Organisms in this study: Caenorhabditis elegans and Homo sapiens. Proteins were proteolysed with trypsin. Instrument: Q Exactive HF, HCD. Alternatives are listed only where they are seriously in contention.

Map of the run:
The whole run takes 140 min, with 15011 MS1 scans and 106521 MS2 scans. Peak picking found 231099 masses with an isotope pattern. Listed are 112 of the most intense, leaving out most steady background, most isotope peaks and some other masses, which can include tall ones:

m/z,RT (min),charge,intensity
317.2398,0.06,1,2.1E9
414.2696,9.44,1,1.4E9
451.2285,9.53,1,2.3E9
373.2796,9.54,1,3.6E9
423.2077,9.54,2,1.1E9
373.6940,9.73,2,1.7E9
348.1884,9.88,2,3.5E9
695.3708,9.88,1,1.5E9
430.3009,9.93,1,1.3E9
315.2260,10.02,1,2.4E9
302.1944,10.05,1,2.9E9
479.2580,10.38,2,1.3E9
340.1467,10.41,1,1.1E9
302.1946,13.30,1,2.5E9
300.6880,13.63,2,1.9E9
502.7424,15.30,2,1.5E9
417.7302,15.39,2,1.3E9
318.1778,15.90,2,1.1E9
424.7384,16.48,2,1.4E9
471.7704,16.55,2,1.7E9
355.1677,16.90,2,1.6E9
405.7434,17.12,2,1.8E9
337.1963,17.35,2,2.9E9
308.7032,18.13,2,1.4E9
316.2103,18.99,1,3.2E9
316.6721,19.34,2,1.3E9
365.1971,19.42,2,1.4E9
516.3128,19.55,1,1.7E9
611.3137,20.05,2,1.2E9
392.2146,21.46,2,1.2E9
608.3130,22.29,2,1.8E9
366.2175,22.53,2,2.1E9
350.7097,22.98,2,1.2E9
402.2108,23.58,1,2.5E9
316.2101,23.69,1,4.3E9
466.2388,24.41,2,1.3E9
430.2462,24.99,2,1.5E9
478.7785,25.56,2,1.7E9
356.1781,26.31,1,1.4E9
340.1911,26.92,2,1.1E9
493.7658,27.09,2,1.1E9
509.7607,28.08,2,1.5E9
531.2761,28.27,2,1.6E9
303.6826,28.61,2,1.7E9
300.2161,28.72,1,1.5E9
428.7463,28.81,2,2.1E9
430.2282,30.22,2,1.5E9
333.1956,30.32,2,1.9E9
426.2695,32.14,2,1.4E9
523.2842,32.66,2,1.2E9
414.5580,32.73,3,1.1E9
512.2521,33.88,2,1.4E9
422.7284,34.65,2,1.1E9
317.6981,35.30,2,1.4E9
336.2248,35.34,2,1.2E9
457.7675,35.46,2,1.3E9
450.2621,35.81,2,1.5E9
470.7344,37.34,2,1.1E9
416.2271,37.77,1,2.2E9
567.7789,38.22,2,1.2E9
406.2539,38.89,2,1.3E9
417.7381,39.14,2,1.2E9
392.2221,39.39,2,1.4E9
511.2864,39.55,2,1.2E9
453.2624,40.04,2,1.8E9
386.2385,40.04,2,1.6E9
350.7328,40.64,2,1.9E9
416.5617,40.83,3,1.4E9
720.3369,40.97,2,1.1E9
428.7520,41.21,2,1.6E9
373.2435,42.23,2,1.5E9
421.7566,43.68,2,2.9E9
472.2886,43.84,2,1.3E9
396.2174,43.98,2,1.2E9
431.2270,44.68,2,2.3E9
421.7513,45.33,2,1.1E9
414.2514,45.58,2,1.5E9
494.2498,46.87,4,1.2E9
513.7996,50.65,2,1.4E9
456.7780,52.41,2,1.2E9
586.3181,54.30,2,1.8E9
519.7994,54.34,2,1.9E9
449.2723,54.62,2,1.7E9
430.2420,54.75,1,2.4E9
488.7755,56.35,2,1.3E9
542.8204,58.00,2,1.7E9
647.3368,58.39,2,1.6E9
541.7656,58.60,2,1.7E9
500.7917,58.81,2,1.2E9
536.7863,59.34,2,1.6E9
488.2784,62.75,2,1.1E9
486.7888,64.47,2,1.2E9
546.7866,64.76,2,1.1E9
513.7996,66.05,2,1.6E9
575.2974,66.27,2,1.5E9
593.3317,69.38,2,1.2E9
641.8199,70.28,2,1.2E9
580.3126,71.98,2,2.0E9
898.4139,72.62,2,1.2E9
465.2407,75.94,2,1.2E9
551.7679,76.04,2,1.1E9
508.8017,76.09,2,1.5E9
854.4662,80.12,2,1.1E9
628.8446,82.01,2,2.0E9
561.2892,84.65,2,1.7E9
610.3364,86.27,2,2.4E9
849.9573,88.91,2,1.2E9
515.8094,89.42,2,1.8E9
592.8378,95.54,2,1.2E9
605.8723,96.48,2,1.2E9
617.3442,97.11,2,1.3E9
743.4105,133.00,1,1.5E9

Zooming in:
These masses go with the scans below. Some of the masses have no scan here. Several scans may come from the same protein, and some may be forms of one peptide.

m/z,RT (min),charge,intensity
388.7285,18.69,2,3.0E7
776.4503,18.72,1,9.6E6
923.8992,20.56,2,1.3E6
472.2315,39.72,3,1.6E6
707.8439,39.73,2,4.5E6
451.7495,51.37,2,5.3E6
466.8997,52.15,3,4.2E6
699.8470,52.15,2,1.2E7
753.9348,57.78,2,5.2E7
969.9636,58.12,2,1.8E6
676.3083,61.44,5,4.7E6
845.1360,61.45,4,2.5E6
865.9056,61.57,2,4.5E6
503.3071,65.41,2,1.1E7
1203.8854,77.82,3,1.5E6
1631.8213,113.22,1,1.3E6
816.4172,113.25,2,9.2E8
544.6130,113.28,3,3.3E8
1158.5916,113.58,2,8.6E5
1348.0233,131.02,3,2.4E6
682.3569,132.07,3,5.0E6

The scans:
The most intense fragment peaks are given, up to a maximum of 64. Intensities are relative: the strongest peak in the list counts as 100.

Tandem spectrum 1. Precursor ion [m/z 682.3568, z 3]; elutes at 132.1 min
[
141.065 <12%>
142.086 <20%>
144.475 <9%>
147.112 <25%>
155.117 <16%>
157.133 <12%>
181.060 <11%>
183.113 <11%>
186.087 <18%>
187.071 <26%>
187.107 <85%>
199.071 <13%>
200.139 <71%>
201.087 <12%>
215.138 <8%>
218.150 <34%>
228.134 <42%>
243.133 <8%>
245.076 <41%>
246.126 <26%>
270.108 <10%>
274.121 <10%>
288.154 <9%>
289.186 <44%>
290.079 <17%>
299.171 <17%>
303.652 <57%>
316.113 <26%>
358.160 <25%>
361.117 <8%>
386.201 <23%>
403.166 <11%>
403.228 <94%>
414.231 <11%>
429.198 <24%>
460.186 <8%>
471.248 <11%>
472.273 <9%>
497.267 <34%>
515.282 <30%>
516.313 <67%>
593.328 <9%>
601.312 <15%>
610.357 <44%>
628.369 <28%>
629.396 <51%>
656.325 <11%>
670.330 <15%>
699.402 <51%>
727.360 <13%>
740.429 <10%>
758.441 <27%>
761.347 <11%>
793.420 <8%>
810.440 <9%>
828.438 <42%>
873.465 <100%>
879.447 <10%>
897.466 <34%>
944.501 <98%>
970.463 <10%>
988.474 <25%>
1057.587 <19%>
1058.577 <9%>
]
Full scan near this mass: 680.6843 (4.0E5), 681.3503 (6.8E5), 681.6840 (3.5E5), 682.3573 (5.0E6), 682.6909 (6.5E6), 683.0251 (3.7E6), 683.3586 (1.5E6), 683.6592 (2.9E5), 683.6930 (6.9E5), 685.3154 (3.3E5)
Interpretation: NIK[Carboxymethyl]TIAEC[Carbamidomethyl]LADELINAAK
Confidence: 75%
Close rivals: none
Explained peaks: 873.465 y8 | 944.501 y9 | 403.228 y4 | 200.139 a2 | 516.313 y5 | 629.396 y6 | 699.402 b6 | 610.357 b5-H2O | 289.186 y3 | 228.134 b2 | 828.438 b7 | 245.076 internal-DE | 497.267 b4-H2O | 218.150 y2 | 515.282 b4 | 628.369 b5 | 758.441 y7 | 187.071 internal-AD | 246.126 internal-C[Carbamidomethyl]L-CO | 316.113 internal-ADE | 358.160 internal-DEL | 147.112 y1 | 988.474 b8 | 429.198 internal-LADE | 386.201 y4-NH3 | 1057.587 y10 | 186.087 internal-NA | 290.079 internal-EC[Carbamidomethyl] | 299.171 internal-INA | 201.087 internal-AE | 403.166 internal-EC[Carbamidomethyl]L | 414.231 b3 | 274.121 internal-C[Carbamidomethyl]L | 970.463 b8-H2O | 740.429 y7-H2O | 288.154 internal-K[Carboxymethyl]T | 810.440 b7-H2O | 472.273 internal-K[Carboxymethyl]TIA | 215.138 internal-TI | 460.186 internal-C[Carbamidomethyl]LAD | 243.133 internal-EL | 361.117 internal-AEC[Carbamidomethyl]

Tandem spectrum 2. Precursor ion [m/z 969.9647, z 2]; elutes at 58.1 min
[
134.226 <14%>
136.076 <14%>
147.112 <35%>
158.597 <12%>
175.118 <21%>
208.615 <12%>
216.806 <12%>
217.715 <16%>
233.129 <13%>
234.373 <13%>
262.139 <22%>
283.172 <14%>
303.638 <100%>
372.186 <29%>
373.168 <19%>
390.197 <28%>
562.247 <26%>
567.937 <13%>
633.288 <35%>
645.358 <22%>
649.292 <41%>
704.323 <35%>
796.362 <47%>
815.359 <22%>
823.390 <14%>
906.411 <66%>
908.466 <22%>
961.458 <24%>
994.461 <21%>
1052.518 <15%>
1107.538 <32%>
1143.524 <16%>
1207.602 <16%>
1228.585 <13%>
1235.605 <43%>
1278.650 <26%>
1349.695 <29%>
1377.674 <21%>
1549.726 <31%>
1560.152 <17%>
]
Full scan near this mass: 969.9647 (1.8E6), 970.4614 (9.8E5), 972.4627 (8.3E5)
Interpretation: FSREEFPTLQAAGDQDK
Confidence: 99%
Close rivals: none
Explained peaks: 796.362 b6 | 1235.605 b10 | 649.292 b5 | 633.288 y6 | 704.323 y7 | 147.112 y1 | 1107.538 b9 | 1549.726 b14 | 372.186 y3-H2O | 390.197 y3 | 562.247 y5 | 961.458 prec-NH3++ | 262.139 y2 | 815.359 y8-NH3 | 994.461 b8 | 1377.674 b12 | 373.168 y3-NH3 | 1207.602 a10

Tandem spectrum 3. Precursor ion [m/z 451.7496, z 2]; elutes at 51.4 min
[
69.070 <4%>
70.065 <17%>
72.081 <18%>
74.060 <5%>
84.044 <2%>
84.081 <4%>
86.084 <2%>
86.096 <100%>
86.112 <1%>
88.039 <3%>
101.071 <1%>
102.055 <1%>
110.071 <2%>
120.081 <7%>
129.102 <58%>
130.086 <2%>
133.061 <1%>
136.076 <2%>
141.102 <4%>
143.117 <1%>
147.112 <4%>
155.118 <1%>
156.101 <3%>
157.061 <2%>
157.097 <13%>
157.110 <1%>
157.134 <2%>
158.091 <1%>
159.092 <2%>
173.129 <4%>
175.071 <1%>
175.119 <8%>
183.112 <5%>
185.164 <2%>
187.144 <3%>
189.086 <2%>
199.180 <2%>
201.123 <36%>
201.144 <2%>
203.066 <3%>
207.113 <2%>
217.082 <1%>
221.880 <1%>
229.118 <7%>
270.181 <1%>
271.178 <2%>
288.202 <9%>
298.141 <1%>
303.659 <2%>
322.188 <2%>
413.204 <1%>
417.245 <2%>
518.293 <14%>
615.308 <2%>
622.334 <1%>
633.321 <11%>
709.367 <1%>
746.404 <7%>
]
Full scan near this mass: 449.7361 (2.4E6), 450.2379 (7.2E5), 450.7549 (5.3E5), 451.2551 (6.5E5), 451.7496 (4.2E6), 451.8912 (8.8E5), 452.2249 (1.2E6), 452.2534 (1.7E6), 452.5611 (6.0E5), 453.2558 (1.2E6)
Interpretation: GVLDTELR
Confidence: 99%
Close rivals: none
Explained peaks: 86.096 L/I immonium | 129.102 a2 | 201.123 internal-LD-CO | 72.081 V immonium | 518.293 y4 | 157.097 b2 | 633.321 y5 | 288.202 y2 | 175.119 y1 | 746.404 y6 | 229.118 internal-LD | 74.060 T immonium | 88.039 D immonium | 84.044 E-H2O immonium | 417.245 y3 | 189.086 internal-DT-CO | 271.178 y2-NH3 | 158.091 y1-NH3 | 102.055 E immonium | 217.082 internal-DT | 270.181 b3

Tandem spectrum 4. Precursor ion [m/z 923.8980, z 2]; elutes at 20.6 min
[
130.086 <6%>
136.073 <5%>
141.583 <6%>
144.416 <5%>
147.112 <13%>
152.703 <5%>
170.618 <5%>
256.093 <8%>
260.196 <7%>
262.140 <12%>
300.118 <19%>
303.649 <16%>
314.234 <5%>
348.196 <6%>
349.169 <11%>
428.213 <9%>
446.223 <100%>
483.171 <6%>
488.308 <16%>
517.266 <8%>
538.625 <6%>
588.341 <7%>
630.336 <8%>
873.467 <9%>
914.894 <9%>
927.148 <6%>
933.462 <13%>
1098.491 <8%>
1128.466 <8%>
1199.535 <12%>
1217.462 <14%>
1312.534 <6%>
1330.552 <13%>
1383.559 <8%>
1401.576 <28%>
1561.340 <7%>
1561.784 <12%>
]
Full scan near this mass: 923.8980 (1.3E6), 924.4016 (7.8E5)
Interpretation: GSETGSETHESDLAPSDK
Confidence: 90%
Close rivals: none
Explained peaks: 446.223 y4 | 1401.576 b14 | 300.118 internal-PSD | 1217.462 b12 | 147.112 y1 | 1330.552 b13 | 1199.535 y11 | 262.140 y2 | 349.169 y3 | 914.894 prec-H2O++ | 428.213 y4-H2O | 1383.559 b14-H2O | 630.336 y6 | 517.266 y5 | 1098.491 y10 | 256.093 b3-H2O | 1312.534 b13-H2O | 130.086 y1-NH3

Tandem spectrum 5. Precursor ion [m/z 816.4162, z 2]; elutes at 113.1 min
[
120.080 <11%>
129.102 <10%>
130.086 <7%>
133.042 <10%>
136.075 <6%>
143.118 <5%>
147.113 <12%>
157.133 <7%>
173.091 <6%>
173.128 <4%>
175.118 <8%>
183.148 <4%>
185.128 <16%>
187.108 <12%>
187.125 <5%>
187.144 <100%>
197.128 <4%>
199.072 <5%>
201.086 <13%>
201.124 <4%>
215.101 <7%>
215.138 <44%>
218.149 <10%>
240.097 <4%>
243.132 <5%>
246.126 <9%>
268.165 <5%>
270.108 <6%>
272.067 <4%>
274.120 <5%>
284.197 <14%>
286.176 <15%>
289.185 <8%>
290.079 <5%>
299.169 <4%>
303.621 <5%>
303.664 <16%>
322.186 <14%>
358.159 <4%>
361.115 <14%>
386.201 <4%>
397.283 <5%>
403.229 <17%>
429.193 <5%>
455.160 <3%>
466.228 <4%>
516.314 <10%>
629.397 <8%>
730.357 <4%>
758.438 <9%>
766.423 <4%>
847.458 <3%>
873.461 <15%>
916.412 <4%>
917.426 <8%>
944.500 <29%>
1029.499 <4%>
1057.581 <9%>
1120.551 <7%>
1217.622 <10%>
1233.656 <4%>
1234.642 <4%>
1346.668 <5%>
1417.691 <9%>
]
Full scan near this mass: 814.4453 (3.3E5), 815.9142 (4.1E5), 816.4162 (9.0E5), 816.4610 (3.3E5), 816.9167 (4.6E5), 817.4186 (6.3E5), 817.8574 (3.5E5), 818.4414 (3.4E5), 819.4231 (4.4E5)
Interpretation: TIAEC[Carbamidomethyl]LADELINAAK
Confidence: 99%
Close rivals: none
Explained peaks: 187.144 a2 | 215.138 b2 | 944.500 y9 | 403.229 y4 | 185.128 internal-IA | 873.461 y8 | 286.176 b3 | 361.115 internal-AEC[Carbamidomethyl] | 201.086 internal-AE | 147.113 y1 | 516.314 y5 | 1217.622 y11 | 218.149 y2 | 133.042 C(cam) immonium | 129.102 y1-H2O | 1417.691 y13 | 246.126 internal-C[Carbamidomethyl]L-CO | 758.438 y7 | 1057.581 y10 | 629.397 y6 | 289.185 y3 | 157.133 internal-IA-CO | 130.086 y1-NH3 | 173.091 internal-AE-CO | 268.165 b3-H2O | 274.120 internal-C[Carbamidomethyl]L | 290.079 internal-EC[Carbamidomethyl] | 1346.668 y12 | 243.132 internal-EL | 201.124 y2-NH3 | 358.159 internal-DEL | 386.201 y4-NH3 | 299.169 internal-INA | 272.067 internal-EC[Carbamidomethyl]-H2O | 197.128 b2-H2O

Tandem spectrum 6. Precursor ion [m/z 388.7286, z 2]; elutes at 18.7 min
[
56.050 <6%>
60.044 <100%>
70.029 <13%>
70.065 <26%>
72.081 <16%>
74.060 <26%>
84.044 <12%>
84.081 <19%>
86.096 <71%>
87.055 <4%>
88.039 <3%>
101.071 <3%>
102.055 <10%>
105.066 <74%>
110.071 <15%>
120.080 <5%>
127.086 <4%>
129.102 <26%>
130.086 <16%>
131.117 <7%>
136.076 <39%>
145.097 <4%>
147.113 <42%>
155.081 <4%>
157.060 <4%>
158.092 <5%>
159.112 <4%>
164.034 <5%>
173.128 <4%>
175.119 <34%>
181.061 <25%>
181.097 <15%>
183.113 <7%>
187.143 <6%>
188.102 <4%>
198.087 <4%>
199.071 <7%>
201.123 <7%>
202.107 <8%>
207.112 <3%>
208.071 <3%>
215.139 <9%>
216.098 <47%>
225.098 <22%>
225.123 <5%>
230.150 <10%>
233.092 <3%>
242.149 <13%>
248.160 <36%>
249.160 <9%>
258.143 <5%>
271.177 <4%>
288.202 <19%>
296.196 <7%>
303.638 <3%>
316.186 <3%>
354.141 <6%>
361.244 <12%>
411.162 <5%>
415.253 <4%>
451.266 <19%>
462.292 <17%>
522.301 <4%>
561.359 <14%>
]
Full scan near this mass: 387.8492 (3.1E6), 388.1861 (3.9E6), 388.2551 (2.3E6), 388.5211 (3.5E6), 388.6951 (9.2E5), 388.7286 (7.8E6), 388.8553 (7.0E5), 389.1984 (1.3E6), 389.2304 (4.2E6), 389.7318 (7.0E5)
Interpretation: SQVTLTK
Confidence: 99%
Close rivals: none
Explained peaks: 60.044 a1 | 86.096 L/I immonium | 216.098 b2 | 147.113 y1 | 248.160 y2 | 74.060 T immonium | 129.102 y1-H2O | 84.081 K-NH3 immonium | 462.292 y4 | 130.086 y1-NH3 | 72.081 V immonium | 561.359 y5 | 84.044 Q-NH3 immonium | 361.244 y3 | 230.150 y2-H2O | 215.139 internal-TL | 199.071 b2-NH3 | 183.113 internal-VT-H2O | 201.123 internal-VT | 187.143 internal-TL-CO | 173.128 internal-VT-CO | 188.102 a2 | 198.087 b2-H2O | 415.253 internal-VTLT | 101.071 Q immonium | 316.186 internal-TLT

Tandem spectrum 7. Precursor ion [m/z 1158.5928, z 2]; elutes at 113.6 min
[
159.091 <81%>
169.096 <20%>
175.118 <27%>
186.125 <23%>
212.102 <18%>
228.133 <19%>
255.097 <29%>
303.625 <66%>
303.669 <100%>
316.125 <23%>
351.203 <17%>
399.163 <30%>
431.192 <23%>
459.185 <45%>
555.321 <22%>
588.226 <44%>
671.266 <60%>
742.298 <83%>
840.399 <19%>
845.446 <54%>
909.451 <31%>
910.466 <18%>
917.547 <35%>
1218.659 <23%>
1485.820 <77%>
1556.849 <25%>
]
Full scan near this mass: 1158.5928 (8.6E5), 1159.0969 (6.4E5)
Interpretation: [Acetyl]-TEWETAAPAVAETPDIKLFGK
Confidence: 90%
Close rivals: none
Explained peaks: 742.298 b6-H2O | 159.091 W immonium | 1485.820 y14 | 671.266 b5-H2O | 459.185 b3 | 588.226 b4 | 917.547 y8 | 255.097 b2-H2O | 1556.849 y15 | 316.125 internal-EW | 431.192 a3 | 1218.659 y11 | 169.096 internal-AP | 351.203 y3

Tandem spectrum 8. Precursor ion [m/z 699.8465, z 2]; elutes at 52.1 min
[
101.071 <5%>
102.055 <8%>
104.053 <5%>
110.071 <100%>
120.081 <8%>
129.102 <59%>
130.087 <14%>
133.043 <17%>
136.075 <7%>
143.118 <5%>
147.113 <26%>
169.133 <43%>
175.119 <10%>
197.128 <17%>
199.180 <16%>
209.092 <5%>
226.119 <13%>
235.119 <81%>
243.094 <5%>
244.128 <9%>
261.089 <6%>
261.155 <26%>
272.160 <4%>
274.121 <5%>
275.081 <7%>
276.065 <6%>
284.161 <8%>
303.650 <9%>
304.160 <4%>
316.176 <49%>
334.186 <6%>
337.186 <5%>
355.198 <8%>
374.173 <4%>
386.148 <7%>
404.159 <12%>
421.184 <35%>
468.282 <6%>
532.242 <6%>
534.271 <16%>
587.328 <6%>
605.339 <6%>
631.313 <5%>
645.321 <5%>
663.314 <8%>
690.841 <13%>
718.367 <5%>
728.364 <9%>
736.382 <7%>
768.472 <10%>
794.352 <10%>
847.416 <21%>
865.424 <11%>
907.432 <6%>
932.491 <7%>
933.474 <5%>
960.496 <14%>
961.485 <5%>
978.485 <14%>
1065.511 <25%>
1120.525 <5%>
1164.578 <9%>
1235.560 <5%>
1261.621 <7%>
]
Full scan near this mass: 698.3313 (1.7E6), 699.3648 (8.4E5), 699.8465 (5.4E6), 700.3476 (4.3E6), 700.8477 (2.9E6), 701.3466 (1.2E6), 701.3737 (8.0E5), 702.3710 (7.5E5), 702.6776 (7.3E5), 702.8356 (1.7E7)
Interpretation: HPVSALMEIC[Carbamidomethyl]NK
Confidence: 99%
Close rivals: none
Explained peaks: 110.071 H immonium | 235.119 b2 | 129.102 y1-H2O | 316.176 b3-H2O | 169.133 internal-PV-CO | 421.184 y3 | 261.155 y2 | 147.113 y1 | 1065.511 y9 | 847.416 b8-H2O | 197.128 internal-PV | 133.043 C(cam) immonium | 534.271 y4 | 978.485 y8 | 130.087 y1-NH3 | 960.496 b9-H2O | 690.841 prec-H2O++ | 404.159 y3-NH3 | 865.424 b8 | 794.352 y6 | 244.128 y2-NH3 | 1164.578 y10 | 355.198 internal-PVSA | 284.161 internal-PVS | 663.314 y5 | 102.055 E immonium | 1261.621 y11 | 275.081 internal-C[Carbamidomethyl]N | 736.382 b7 | 587.328 b6-H2O | 261.089 internal-ME | 907.432 y7 | 468.282 internal-PVSAL | 334.186 b3 | 605.339 b6 | 274.121 internal-IC[Carbamidomethyl] | 1120.525 b10-H2O | 1235.560 b11-NH3 | 718.367 b7-H2O | 104.053 M immonium | 631.313 y11++ | 374.173 internal-LME | 272.160 internal-SAL

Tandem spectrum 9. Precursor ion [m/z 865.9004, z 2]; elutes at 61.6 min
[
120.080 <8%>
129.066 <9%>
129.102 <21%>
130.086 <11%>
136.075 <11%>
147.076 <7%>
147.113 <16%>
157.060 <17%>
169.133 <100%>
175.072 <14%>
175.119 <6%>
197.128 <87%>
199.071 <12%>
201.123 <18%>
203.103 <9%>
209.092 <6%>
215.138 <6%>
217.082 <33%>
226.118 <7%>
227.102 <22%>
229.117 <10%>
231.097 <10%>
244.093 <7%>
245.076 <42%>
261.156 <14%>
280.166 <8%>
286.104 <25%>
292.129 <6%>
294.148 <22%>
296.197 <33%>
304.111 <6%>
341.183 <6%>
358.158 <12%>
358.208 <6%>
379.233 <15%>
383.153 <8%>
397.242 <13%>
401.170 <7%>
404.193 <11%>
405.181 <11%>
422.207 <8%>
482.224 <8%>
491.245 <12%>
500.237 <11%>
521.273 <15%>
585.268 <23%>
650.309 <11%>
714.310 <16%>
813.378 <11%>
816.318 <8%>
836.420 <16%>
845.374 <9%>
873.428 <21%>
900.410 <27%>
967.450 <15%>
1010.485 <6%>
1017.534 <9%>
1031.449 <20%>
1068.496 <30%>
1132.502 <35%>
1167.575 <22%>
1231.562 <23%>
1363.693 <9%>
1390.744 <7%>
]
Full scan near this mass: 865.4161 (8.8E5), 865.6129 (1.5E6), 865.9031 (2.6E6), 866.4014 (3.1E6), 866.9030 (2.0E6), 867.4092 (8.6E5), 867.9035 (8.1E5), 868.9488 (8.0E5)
Interpretation: SSEPVVTMSVEYQM[Oxidation]K
Confidence: 99%
Close rivals: none
Explained peaks: 1132.502 y9 | 296.197 internal-PVV | 1068.496 y9-CH4SO | 900.410 y7 | 286.104 b3-H2O | 585.268 y4 | 1231.562 y10 | 294.148 y2 | 1167.575 y10-CH4SO | 129.102 y1-H2O | 1031.449 y8 | 157.060 b2-H2O | 714.310 y5 | 147.113 y1 | 967.450 y8-CH4SO | 521.273 y4-CH4SO | 175.072 b2 | 397.242 internal-PVVT | 500.237 b5 | 404.193 y3-H2O | 405.181 y3-NH3 | 650.309 y5-CH4SO | 136.075 Y immonium | 813.378 y6 | 130.086 y1-NH3 | 1363.693 y12-CH4SO | 422.207 y3 | 482.224 b5-H2O | 383.153 b4-H2O | 147.076 a2 | 401.170 b4 | 304.111 b3 | 358.208 y3-CH4SO

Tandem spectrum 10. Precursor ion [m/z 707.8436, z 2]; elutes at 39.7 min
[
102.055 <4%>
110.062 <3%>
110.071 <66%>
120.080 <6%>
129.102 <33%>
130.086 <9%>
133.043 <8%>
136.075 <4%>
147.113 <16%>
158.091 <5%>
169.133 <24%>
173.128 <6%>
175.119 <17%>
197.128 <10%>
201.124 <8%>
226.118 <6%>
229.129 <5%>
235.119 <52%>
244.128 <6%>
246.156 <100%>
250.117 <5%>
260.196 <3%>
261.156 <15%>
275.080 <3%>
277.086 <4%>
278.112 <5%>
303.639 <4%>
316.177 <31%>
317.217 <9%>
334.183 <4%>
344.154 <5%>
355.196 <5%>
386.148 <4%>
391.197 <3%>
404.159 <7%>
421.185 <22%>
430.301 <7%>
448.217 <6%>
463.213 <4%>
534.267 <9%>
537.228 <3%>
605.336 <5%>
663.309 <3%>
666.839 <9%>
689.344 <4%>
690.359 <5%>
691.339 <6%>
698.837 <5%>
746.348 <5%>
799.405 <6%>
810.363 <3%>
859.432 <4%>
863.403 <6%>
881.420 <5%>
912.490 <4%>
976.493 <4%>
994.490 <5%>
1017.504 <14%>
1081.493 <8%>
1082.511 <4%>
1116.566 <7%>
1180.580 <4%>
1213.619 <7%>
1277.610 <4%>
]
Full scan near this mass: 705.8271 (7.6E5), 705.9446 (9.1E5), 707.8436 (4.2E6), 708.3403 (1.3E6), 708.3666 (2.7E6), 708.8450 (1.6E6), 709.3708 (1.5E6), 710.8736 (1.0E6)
Against scan 8, the neutral mass is about 15.99 Da heavier. The peaks in common include that scan's b2, b3, b6, y1, y2, y3, y4 and y5. Shifted by that mass: scan 8's b8 to 881.420, y6 to 810.363, y9 to 1081.493, y10 to 1180.580, y11 to 1277.610.
Interpretation: HPVSALM[Oxidation]EIC[Carbamidomethyl]NK
Confidence: 99%
Close rivals: none
Explained peaks: 110.071 H immonium | 235.119 b2 | 129.102 y1-H2O | 316.177 b3-H2O | 169.133 internal-PV-CO | 421.185 y3 | 147.113 y1 | 261.156 y2 | 1017.504 y9-CH4SO | 197.128 internal-PV | 534.267 y4 | 130.086 y1-NH3 | 1081.493 y9 | 133.043 C(cam) immonium | 1213.619 y11-CH4SO | 1116.566 y10-CH4SO | 404.159 y3-NH3 | 863.403 b8-H2O | 244.128 y2-NH3 | 698.837 prec-H2O++ | 746.348 y6-CH4SO | 994.490 b9 | 881.420 b8 | 355.196 internal-PVSA | 605.336 b6 | 277.086 internal-M[Oxidation]E | 859.432 y7-CH4SO | 1180.580 y10 | 1277.610 y11 | 102.055 E immonium | 334.183 b3 | 976.493 b9-H2O | 810.363 y6 | 663.309 y5 | 275.080 internal-C[Carbamidomethyl]N

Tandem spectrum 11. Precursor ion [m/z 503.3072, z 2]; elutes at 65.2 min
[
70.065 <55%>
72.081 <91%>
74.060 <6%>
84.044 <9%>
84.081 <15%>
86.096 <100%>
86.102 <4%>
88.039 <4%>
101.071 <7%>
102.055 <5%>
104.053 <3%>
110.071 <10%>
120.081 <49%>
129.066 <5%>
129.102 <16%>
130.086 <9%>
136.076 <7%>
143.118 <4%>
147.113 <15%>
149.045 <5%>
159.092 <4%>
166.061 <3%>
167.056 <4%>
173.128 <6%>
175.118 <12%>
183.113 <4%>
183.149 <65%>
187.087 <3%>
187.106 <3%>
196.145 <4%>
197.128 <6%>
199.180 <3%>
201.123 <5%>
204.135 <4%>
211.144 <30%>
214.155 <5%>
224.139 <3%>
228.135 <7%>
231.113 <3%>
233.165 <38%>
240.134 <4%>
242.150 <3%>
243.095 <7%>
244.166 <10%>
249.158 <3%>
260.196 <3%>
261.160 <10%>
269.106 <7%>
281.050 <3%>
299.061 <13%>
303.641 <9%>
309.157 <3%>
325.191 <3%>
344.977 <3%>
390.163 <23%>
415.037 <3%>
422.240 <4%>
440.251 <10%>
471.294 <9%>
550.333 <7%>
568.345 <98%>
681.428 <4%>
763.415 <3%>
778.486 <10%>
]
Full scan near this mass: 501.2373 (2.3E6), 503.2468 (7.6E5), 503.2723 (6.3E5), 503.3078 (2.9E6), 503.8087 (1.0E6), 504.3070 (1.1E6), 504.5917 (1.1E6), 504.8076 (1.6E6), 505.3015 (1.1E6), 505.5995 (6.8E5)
Interpretation: AGVPLPPNLK
Confidence: 99%
Close rivals: none
Explained peaks: 86.096 L/I immonium | 568.345 y5 | 72.081 V immonium | 183.149 internal-PL-CO | 70.065 P immonium | 211.144 internal-PL | 129.102 y1-H2O | 147.113 y1 | 84.081 K-NH3 immonium | 778.486 y7 | 130.086 y1-NH3 | 471.294 y4 | 228.135 b3 | 101.071 a2 | 197.128 internal-VP | 129.066 b2 | 422.240 internal-LPPN | 681.428 y6 | 260.196 y2 | 325.191 b4 | 309.157 internal-PPN

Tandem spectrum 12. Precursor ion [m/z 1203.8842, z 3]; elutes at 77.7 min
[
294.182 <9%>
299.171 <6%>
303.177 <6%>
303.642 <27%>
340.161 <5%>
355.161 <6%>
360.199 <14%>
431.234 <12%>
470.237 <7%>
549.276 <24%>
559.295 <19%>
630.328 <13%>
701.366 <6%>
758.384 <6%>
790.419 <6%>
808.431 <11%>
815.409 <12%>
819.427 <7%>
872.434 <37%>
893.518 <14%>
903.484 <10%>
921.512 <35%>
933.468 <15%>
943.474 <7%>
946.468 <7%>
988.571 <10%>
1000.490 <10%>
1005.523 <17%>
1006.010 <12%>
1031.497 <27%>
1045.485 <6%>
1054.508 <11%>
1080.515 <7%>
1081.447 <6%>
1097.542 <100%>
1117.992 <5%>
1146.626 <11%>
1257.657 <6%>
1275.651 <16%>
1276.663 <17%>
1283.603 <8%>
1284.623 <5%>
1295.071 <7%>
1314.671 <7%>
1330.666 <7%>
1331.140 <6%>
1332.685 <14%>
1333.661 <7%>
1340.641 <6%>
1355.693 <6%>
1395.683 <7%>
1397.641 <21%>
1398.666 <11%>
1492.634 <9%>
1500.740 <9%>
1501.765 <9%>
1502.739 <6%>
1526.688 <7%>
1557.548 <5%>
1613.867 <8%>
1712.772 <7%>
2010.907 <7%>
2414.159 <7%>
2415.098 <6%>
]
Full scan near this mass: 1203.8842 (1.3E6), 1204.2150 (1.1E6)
Interpretation: DWELLPSAAASAEPQSKN[Deamidated]LDSGHC[Carbamidomethyl]VPEPSSSGQR via the M+1 peak
Confidence: 30%
Close rivals: YGPIQVEC[Carbamidomethyl]MSC[Carbamidomethyl]SMDC[Carbamidomethyl]DVINRIFRIC[Carbamidomethyl]NLTR via the M+2 peak (10%); DWELLPSAAASAEPQ[Deamidated]SKNLDSGHC[Carbamidomethyl]VPEPSSSGQR via the M+1 peak (5%); DWELLPSAAASAEPQSKNLDSGHC[Carbamidomethyl]VPEPSSSGQR via the M+2 peak (5%)
Explained peaks, assuming the first: 1397.641 y13 | 360.199 y3 | 1054.508 b10 | 1283.603 b24++ | 1712.772 y16 | 303.177 y2

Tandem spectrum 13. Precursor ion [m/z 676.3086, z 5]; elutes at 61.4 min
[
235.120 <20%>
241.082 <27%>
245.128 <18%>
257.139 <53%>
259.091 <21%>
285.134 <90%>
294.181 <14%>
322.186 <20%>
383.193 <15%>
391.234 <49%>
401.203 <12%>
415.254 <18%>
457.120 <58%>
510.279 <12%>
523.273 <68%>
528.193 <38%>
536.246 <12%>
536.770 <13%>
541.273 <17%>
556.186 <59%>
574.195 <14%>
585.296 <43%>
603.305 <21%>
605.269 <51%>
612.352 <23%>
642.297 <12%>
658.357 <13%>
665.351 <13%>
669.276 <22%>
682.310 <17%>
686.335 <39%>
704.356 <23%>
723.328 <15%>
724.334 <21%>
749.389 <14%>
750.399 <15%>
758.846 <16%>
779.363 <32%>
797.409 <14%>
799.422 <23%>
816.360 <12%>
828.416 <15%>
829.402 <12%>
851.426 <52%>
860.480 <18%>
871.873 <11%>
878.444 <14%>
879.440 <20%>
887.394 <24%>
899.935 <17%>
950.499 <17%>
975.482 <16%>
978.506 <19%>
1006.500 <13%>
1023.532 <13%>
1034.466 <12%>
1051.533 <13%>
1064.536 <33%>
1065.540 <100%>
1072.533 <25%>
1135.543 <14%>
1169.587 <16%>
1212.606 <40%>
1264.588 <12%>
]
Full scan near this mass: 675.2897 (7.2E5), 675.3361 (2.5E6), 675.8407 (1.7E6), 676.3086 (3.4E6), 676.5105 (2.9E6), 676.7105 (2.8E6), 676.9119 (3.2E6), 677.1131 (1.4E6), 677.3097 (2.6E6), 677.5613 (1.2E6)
Interpretation: EDDDVIVNKPHVSDEEEEEPPFYHHPFK
Confidence: 90%
Close rivals: none
Explained peaks: 556.186 b5-H2O | 457.120 b4-H2O | 391.234 y3 | 585.296 y9++ | 779.363 internal-PPFYHH | 1072.533 y8 | 669.276 b6-H2O | 682.310 internal-PFYHH | 1169.587 y9 | 975.482 y7 | 828.416 y6 | 574.195 b5 | 294.181 y2 | 536.770 y8++ | 665.351 y5 | 536.246 internal-PHVSD | 510.279 y4-H2O

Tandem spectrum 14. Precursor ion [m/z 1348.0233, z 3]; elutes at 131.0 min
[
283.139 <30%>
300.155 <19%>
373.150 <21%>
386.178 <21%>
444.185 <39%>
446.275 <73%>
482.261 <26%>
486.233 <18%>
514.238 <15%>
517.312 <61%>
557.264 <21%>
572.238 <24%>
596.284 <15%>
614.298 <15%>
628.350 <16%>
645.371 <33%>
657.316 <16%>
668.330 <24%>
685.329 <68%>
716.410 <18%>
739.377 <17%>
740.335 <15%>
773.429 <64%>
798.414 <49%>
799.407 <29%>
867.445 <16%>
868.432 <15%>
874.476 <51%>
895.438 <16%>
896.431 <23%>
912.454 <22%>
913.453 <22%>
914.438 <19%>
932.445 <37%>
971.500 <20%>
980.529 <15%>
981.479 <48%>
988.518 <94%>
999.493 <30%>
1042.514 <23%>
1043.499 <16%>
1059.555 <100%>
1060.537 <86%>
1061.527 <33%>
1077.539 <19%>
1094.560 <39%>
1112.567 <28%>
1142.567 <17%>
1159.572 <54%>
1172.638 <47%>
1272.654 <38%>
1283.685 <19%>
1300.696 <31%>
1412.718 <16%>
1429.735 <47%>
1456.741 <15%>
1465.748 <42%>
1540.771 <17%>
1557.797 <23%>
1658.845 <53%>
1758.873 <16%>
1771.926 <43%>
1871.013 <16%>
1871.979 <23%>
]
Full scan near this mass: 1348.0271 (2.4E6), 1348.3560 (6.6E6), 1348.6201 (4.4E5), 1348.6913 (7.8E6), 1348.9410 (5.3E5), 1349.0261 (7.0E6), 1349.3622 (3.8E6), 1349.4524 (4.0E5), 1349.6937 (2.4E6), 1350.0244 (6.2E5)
Interpretation: IDAWAQLNSIPGQFTGSTGVQVLTQEQLANTGAQAWIK
Confidence: 99%
Close rivals: none
Explained peaks: 1059.555 y10 | 988.518 y9 | 446.275 y3 | 685.329 b6 | 773.429 y7 | 517.312 y4 | 1658.845 y15 | 874.476 y8 | 798.414 b7 | 981.479 b9-H2O | 1172.638 y11 | 1429.735 y13 | 1771.926 y16 | 1465.748 y28++ | 444.185 internal-DAWA | 1094.560 b10-H2O | 645.371 y5 | 1300.696 y12 | 999.493 b9 | 283.139 internal-PGQ | 1112.567 b10 | 1557.797 y14 | 913.453 b8 iso1 | 912.454 b8 | 373.150 internal-DAW | 971.500 y9-NH3 | 300.155 b3 | 486.233 b4 | 716.410 y6 | 1540.771 y14-NH3 | 1871.013 y17 | 1412.718 y13-NH3 | 1456.741 y28-H2O++

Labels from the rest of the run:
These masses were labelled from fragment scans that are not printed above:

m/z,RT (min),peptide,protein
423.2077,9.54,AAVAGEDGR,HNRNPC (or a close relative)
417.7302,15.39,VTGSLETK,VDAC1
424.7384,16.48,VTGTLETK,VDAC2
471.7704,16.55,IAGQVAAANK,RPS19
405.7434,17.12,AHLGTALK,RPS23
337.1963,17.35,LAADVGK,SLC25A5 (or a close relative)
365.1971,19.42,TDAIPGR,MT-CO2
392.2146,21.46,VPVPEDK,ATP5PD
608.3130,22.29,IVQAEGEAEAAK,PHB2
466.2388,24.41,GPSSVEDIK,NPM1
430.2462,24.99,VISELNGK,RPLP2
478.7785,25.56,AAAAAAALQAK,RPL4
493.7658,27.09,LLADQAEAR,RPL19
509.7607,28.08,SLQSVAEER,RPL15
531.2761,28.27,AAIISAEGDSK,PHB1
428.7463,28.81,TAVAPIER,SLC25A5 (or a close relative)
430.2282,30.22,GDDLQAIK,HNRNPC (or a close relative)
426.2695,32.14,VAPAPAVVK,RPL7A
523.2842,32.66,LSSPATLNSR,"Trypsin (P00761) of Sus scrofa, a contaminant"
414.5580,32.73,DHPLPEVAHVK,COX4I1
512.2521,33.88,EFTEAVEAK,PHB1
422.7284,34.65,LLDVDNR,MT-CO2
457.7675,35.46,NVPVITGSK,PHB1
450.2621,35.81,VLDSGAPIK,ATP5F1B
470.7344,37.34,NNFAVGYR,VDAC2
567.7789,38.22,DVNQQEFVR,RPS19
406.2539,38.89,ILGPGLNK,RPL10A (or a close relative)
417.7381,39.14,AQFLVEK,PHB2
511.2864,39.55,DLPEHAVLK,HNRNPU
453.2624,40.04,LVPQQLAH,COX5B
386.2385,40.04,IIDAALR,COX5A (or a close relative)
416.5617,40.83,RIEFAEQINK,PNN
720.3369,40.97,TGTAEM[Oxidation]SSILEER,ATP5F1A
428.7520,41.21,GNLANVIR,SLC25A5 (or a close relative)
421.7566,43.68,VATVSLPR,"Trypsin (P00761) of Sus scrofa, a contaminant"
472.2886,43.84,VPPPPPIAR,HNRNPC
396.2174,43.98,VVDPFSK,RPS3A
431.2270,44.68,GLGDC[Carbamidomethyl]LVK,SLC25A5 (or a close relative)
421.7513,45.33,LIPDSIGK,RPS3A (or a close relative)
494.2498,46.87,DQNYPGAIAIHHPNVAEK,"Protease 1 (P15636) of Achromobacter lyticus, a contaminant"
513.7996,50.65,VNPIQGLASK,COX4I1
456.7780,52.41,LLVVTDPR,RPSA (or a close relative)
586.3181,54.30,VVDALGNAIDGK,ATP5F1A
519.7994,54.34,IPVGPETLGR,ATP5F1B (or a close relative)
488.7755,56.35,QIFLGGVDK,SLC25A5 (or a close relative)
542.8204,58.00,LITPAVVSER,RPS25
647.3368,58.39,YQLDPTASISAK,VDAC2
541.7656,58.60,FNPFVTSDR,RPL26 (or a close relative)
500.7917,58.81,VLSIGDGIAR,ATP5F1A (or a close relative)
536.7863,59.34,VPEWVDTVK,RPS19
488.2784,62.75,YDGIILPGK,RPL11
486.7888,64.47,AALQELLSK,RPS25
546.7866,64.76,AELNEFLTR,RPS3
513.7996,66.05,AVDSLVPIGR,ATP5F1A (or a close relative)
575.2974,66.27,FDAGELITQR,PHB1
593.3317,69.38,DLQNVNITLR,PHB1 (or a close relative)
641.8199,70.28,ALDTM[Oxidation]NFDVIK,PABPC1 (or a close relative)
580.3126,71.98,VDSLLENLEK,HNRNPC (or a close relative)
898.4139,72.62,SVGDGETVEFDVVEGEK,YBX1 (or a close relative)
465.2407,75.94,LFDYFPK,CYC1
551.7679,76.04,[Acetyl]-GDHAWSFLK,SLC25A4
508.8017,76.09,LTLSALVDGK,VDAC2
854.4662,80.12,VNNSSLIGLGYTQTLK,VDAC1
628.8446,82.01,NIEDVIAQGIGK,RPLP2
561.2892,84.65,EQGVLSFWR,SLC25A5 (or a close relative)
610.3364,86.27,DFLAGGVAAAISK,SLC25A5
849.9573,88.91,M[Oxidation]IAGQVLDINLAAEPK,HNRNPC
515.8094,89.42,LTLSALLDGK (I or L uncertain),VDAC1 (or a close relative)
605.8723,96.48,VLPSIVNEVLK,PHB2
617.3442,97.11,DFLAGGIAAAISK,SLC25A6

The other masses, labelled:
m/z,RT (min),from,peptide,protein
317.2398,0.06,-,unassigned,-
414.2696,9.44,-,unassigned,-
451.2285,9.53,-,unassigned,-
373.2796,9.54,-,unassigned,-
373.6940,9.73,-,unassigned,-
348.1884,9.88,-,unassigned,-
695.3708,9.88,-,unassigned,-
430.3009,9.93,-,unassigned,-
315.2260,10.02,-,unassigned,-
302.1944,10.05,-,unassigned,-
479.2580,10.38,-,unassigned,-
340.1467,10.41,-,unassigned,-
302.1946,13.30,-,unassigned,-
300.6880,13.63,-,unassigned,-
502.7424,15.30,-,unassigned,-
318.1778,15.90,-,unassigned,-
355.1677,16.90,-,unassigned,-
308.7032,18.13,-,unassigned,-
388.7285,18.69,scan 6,SQVTLTK,SON
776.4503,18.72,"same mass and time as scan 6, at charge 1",SQVTLTK,SON
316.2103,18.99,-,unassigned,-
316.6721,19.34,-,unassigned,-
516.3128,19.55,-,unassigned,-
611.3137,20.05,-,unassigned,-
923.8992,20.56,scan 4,GSETGSETHESDLAPSDK,PRRC2A
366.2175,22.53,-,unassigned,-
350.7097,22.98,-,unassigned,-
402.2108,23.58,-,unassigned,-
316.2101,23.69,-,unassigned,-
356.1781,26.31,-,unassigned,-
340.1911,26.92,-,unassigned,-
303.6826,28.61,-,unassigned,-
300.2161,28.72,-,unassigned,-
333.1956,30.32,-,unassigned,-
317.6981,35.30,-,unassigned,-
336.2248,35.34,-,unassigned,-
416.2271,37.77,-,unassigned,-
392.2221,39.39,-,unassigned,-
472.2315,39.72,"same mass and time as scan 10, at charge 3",HPVSALM[Oxidation]EIC[Carbamidomethyl]NK,SON
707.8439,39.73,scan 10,HPVSALM[Oxidation]EIC[Carbamidomethyl]NK,SON
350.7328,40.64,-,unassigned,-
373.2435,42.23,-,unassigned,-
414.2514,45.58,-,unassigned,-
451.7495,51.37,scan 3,GVLDTELR,SON
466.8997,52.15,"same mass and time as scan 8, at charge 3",HPVSALMEIC[Carbamidomethyl]NK,SON
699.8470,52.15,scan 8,HPVSALMEIC[Carbamidomethyl]NK,SON
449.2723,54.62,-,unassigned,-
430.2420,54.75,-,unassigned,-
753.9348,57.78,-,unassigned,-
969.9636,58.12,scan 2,FSREEFPTLQAAGDQDK,PRRC2A
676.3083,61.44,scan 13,EDDDVIVNKPHVSDEEEEEPPFYHHPFK,SON
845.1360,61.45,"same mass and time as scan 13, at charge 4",EDDDVIVNKPHVSDEEEEEPPFYHHPFK,SON
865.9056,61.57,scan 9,SSEPVVTMSVEYQM[Oxidation]K,SON
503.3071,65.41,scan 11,AGVPLPPNLK,SON
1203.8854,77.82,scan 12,DWELLPSAAASAEPQSKN[Deamidated]LDSGHC[Carbamidomethyl]VPEPSSSGQR via the M+1 peak (only a guess),"PRRC2A, if the peptide is right"
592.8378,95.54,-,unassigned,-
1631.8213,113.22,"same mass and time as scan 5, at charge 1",TIAEC[Carbamidomethyl]LADELINAAK,RPS5 (or a close relative)
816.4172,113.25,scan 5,TIAEC[Carbamidomethyl]LADELINAAK,RPS5 (or a close relative)
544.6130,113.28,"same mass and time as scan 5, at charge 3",TIAEC[Carbamidomethyl]LADELINAAK,RPS5 (or a close relative)
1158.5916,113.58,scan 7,[Acetyl]-TEWETAAPAVAETPDIKLFGK,RPS5
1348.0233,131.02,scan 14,IDAWAQLNSIPGQFTGSTGVQVLTQEQLANTGAQAWIK,SON
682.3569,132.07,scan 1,NIK[Carboxymethyl]TIAEC[Carbamidomethyl]LADELINAAK (uncertain),"RPS5, if the peptide is right"
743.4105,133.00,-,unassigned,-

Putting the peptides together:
- Scans 2 and 4: 2 peptides of Protein PRRC2A (PRRC2A, P48634, Homo sapiens). These scans cover residues 165-181 and 1105-1122 of its 2157 residues. Scan 12 may belong here too.
- Scans 3, 6, 8, 9, 10, 11, 13 and 14: 7 peptides of Protein SON (SON, P18583, Homo sapiens). These scans cover residues 71-78, 259-273, 2073-2082, 2117-2144, 2167-2173, 2257-2294 and 2371-2382 of its 2426 residues.
- Scans 5 and 7: 2 peptides of Small ribosomal subunit protein uS7 (RPS5, P46782, Homo sapiens). These scans cover residues 2-22 and 168-182 of its 204 residues. 1 of the peptides could also come from a close relative. Scan 1 may belong here too.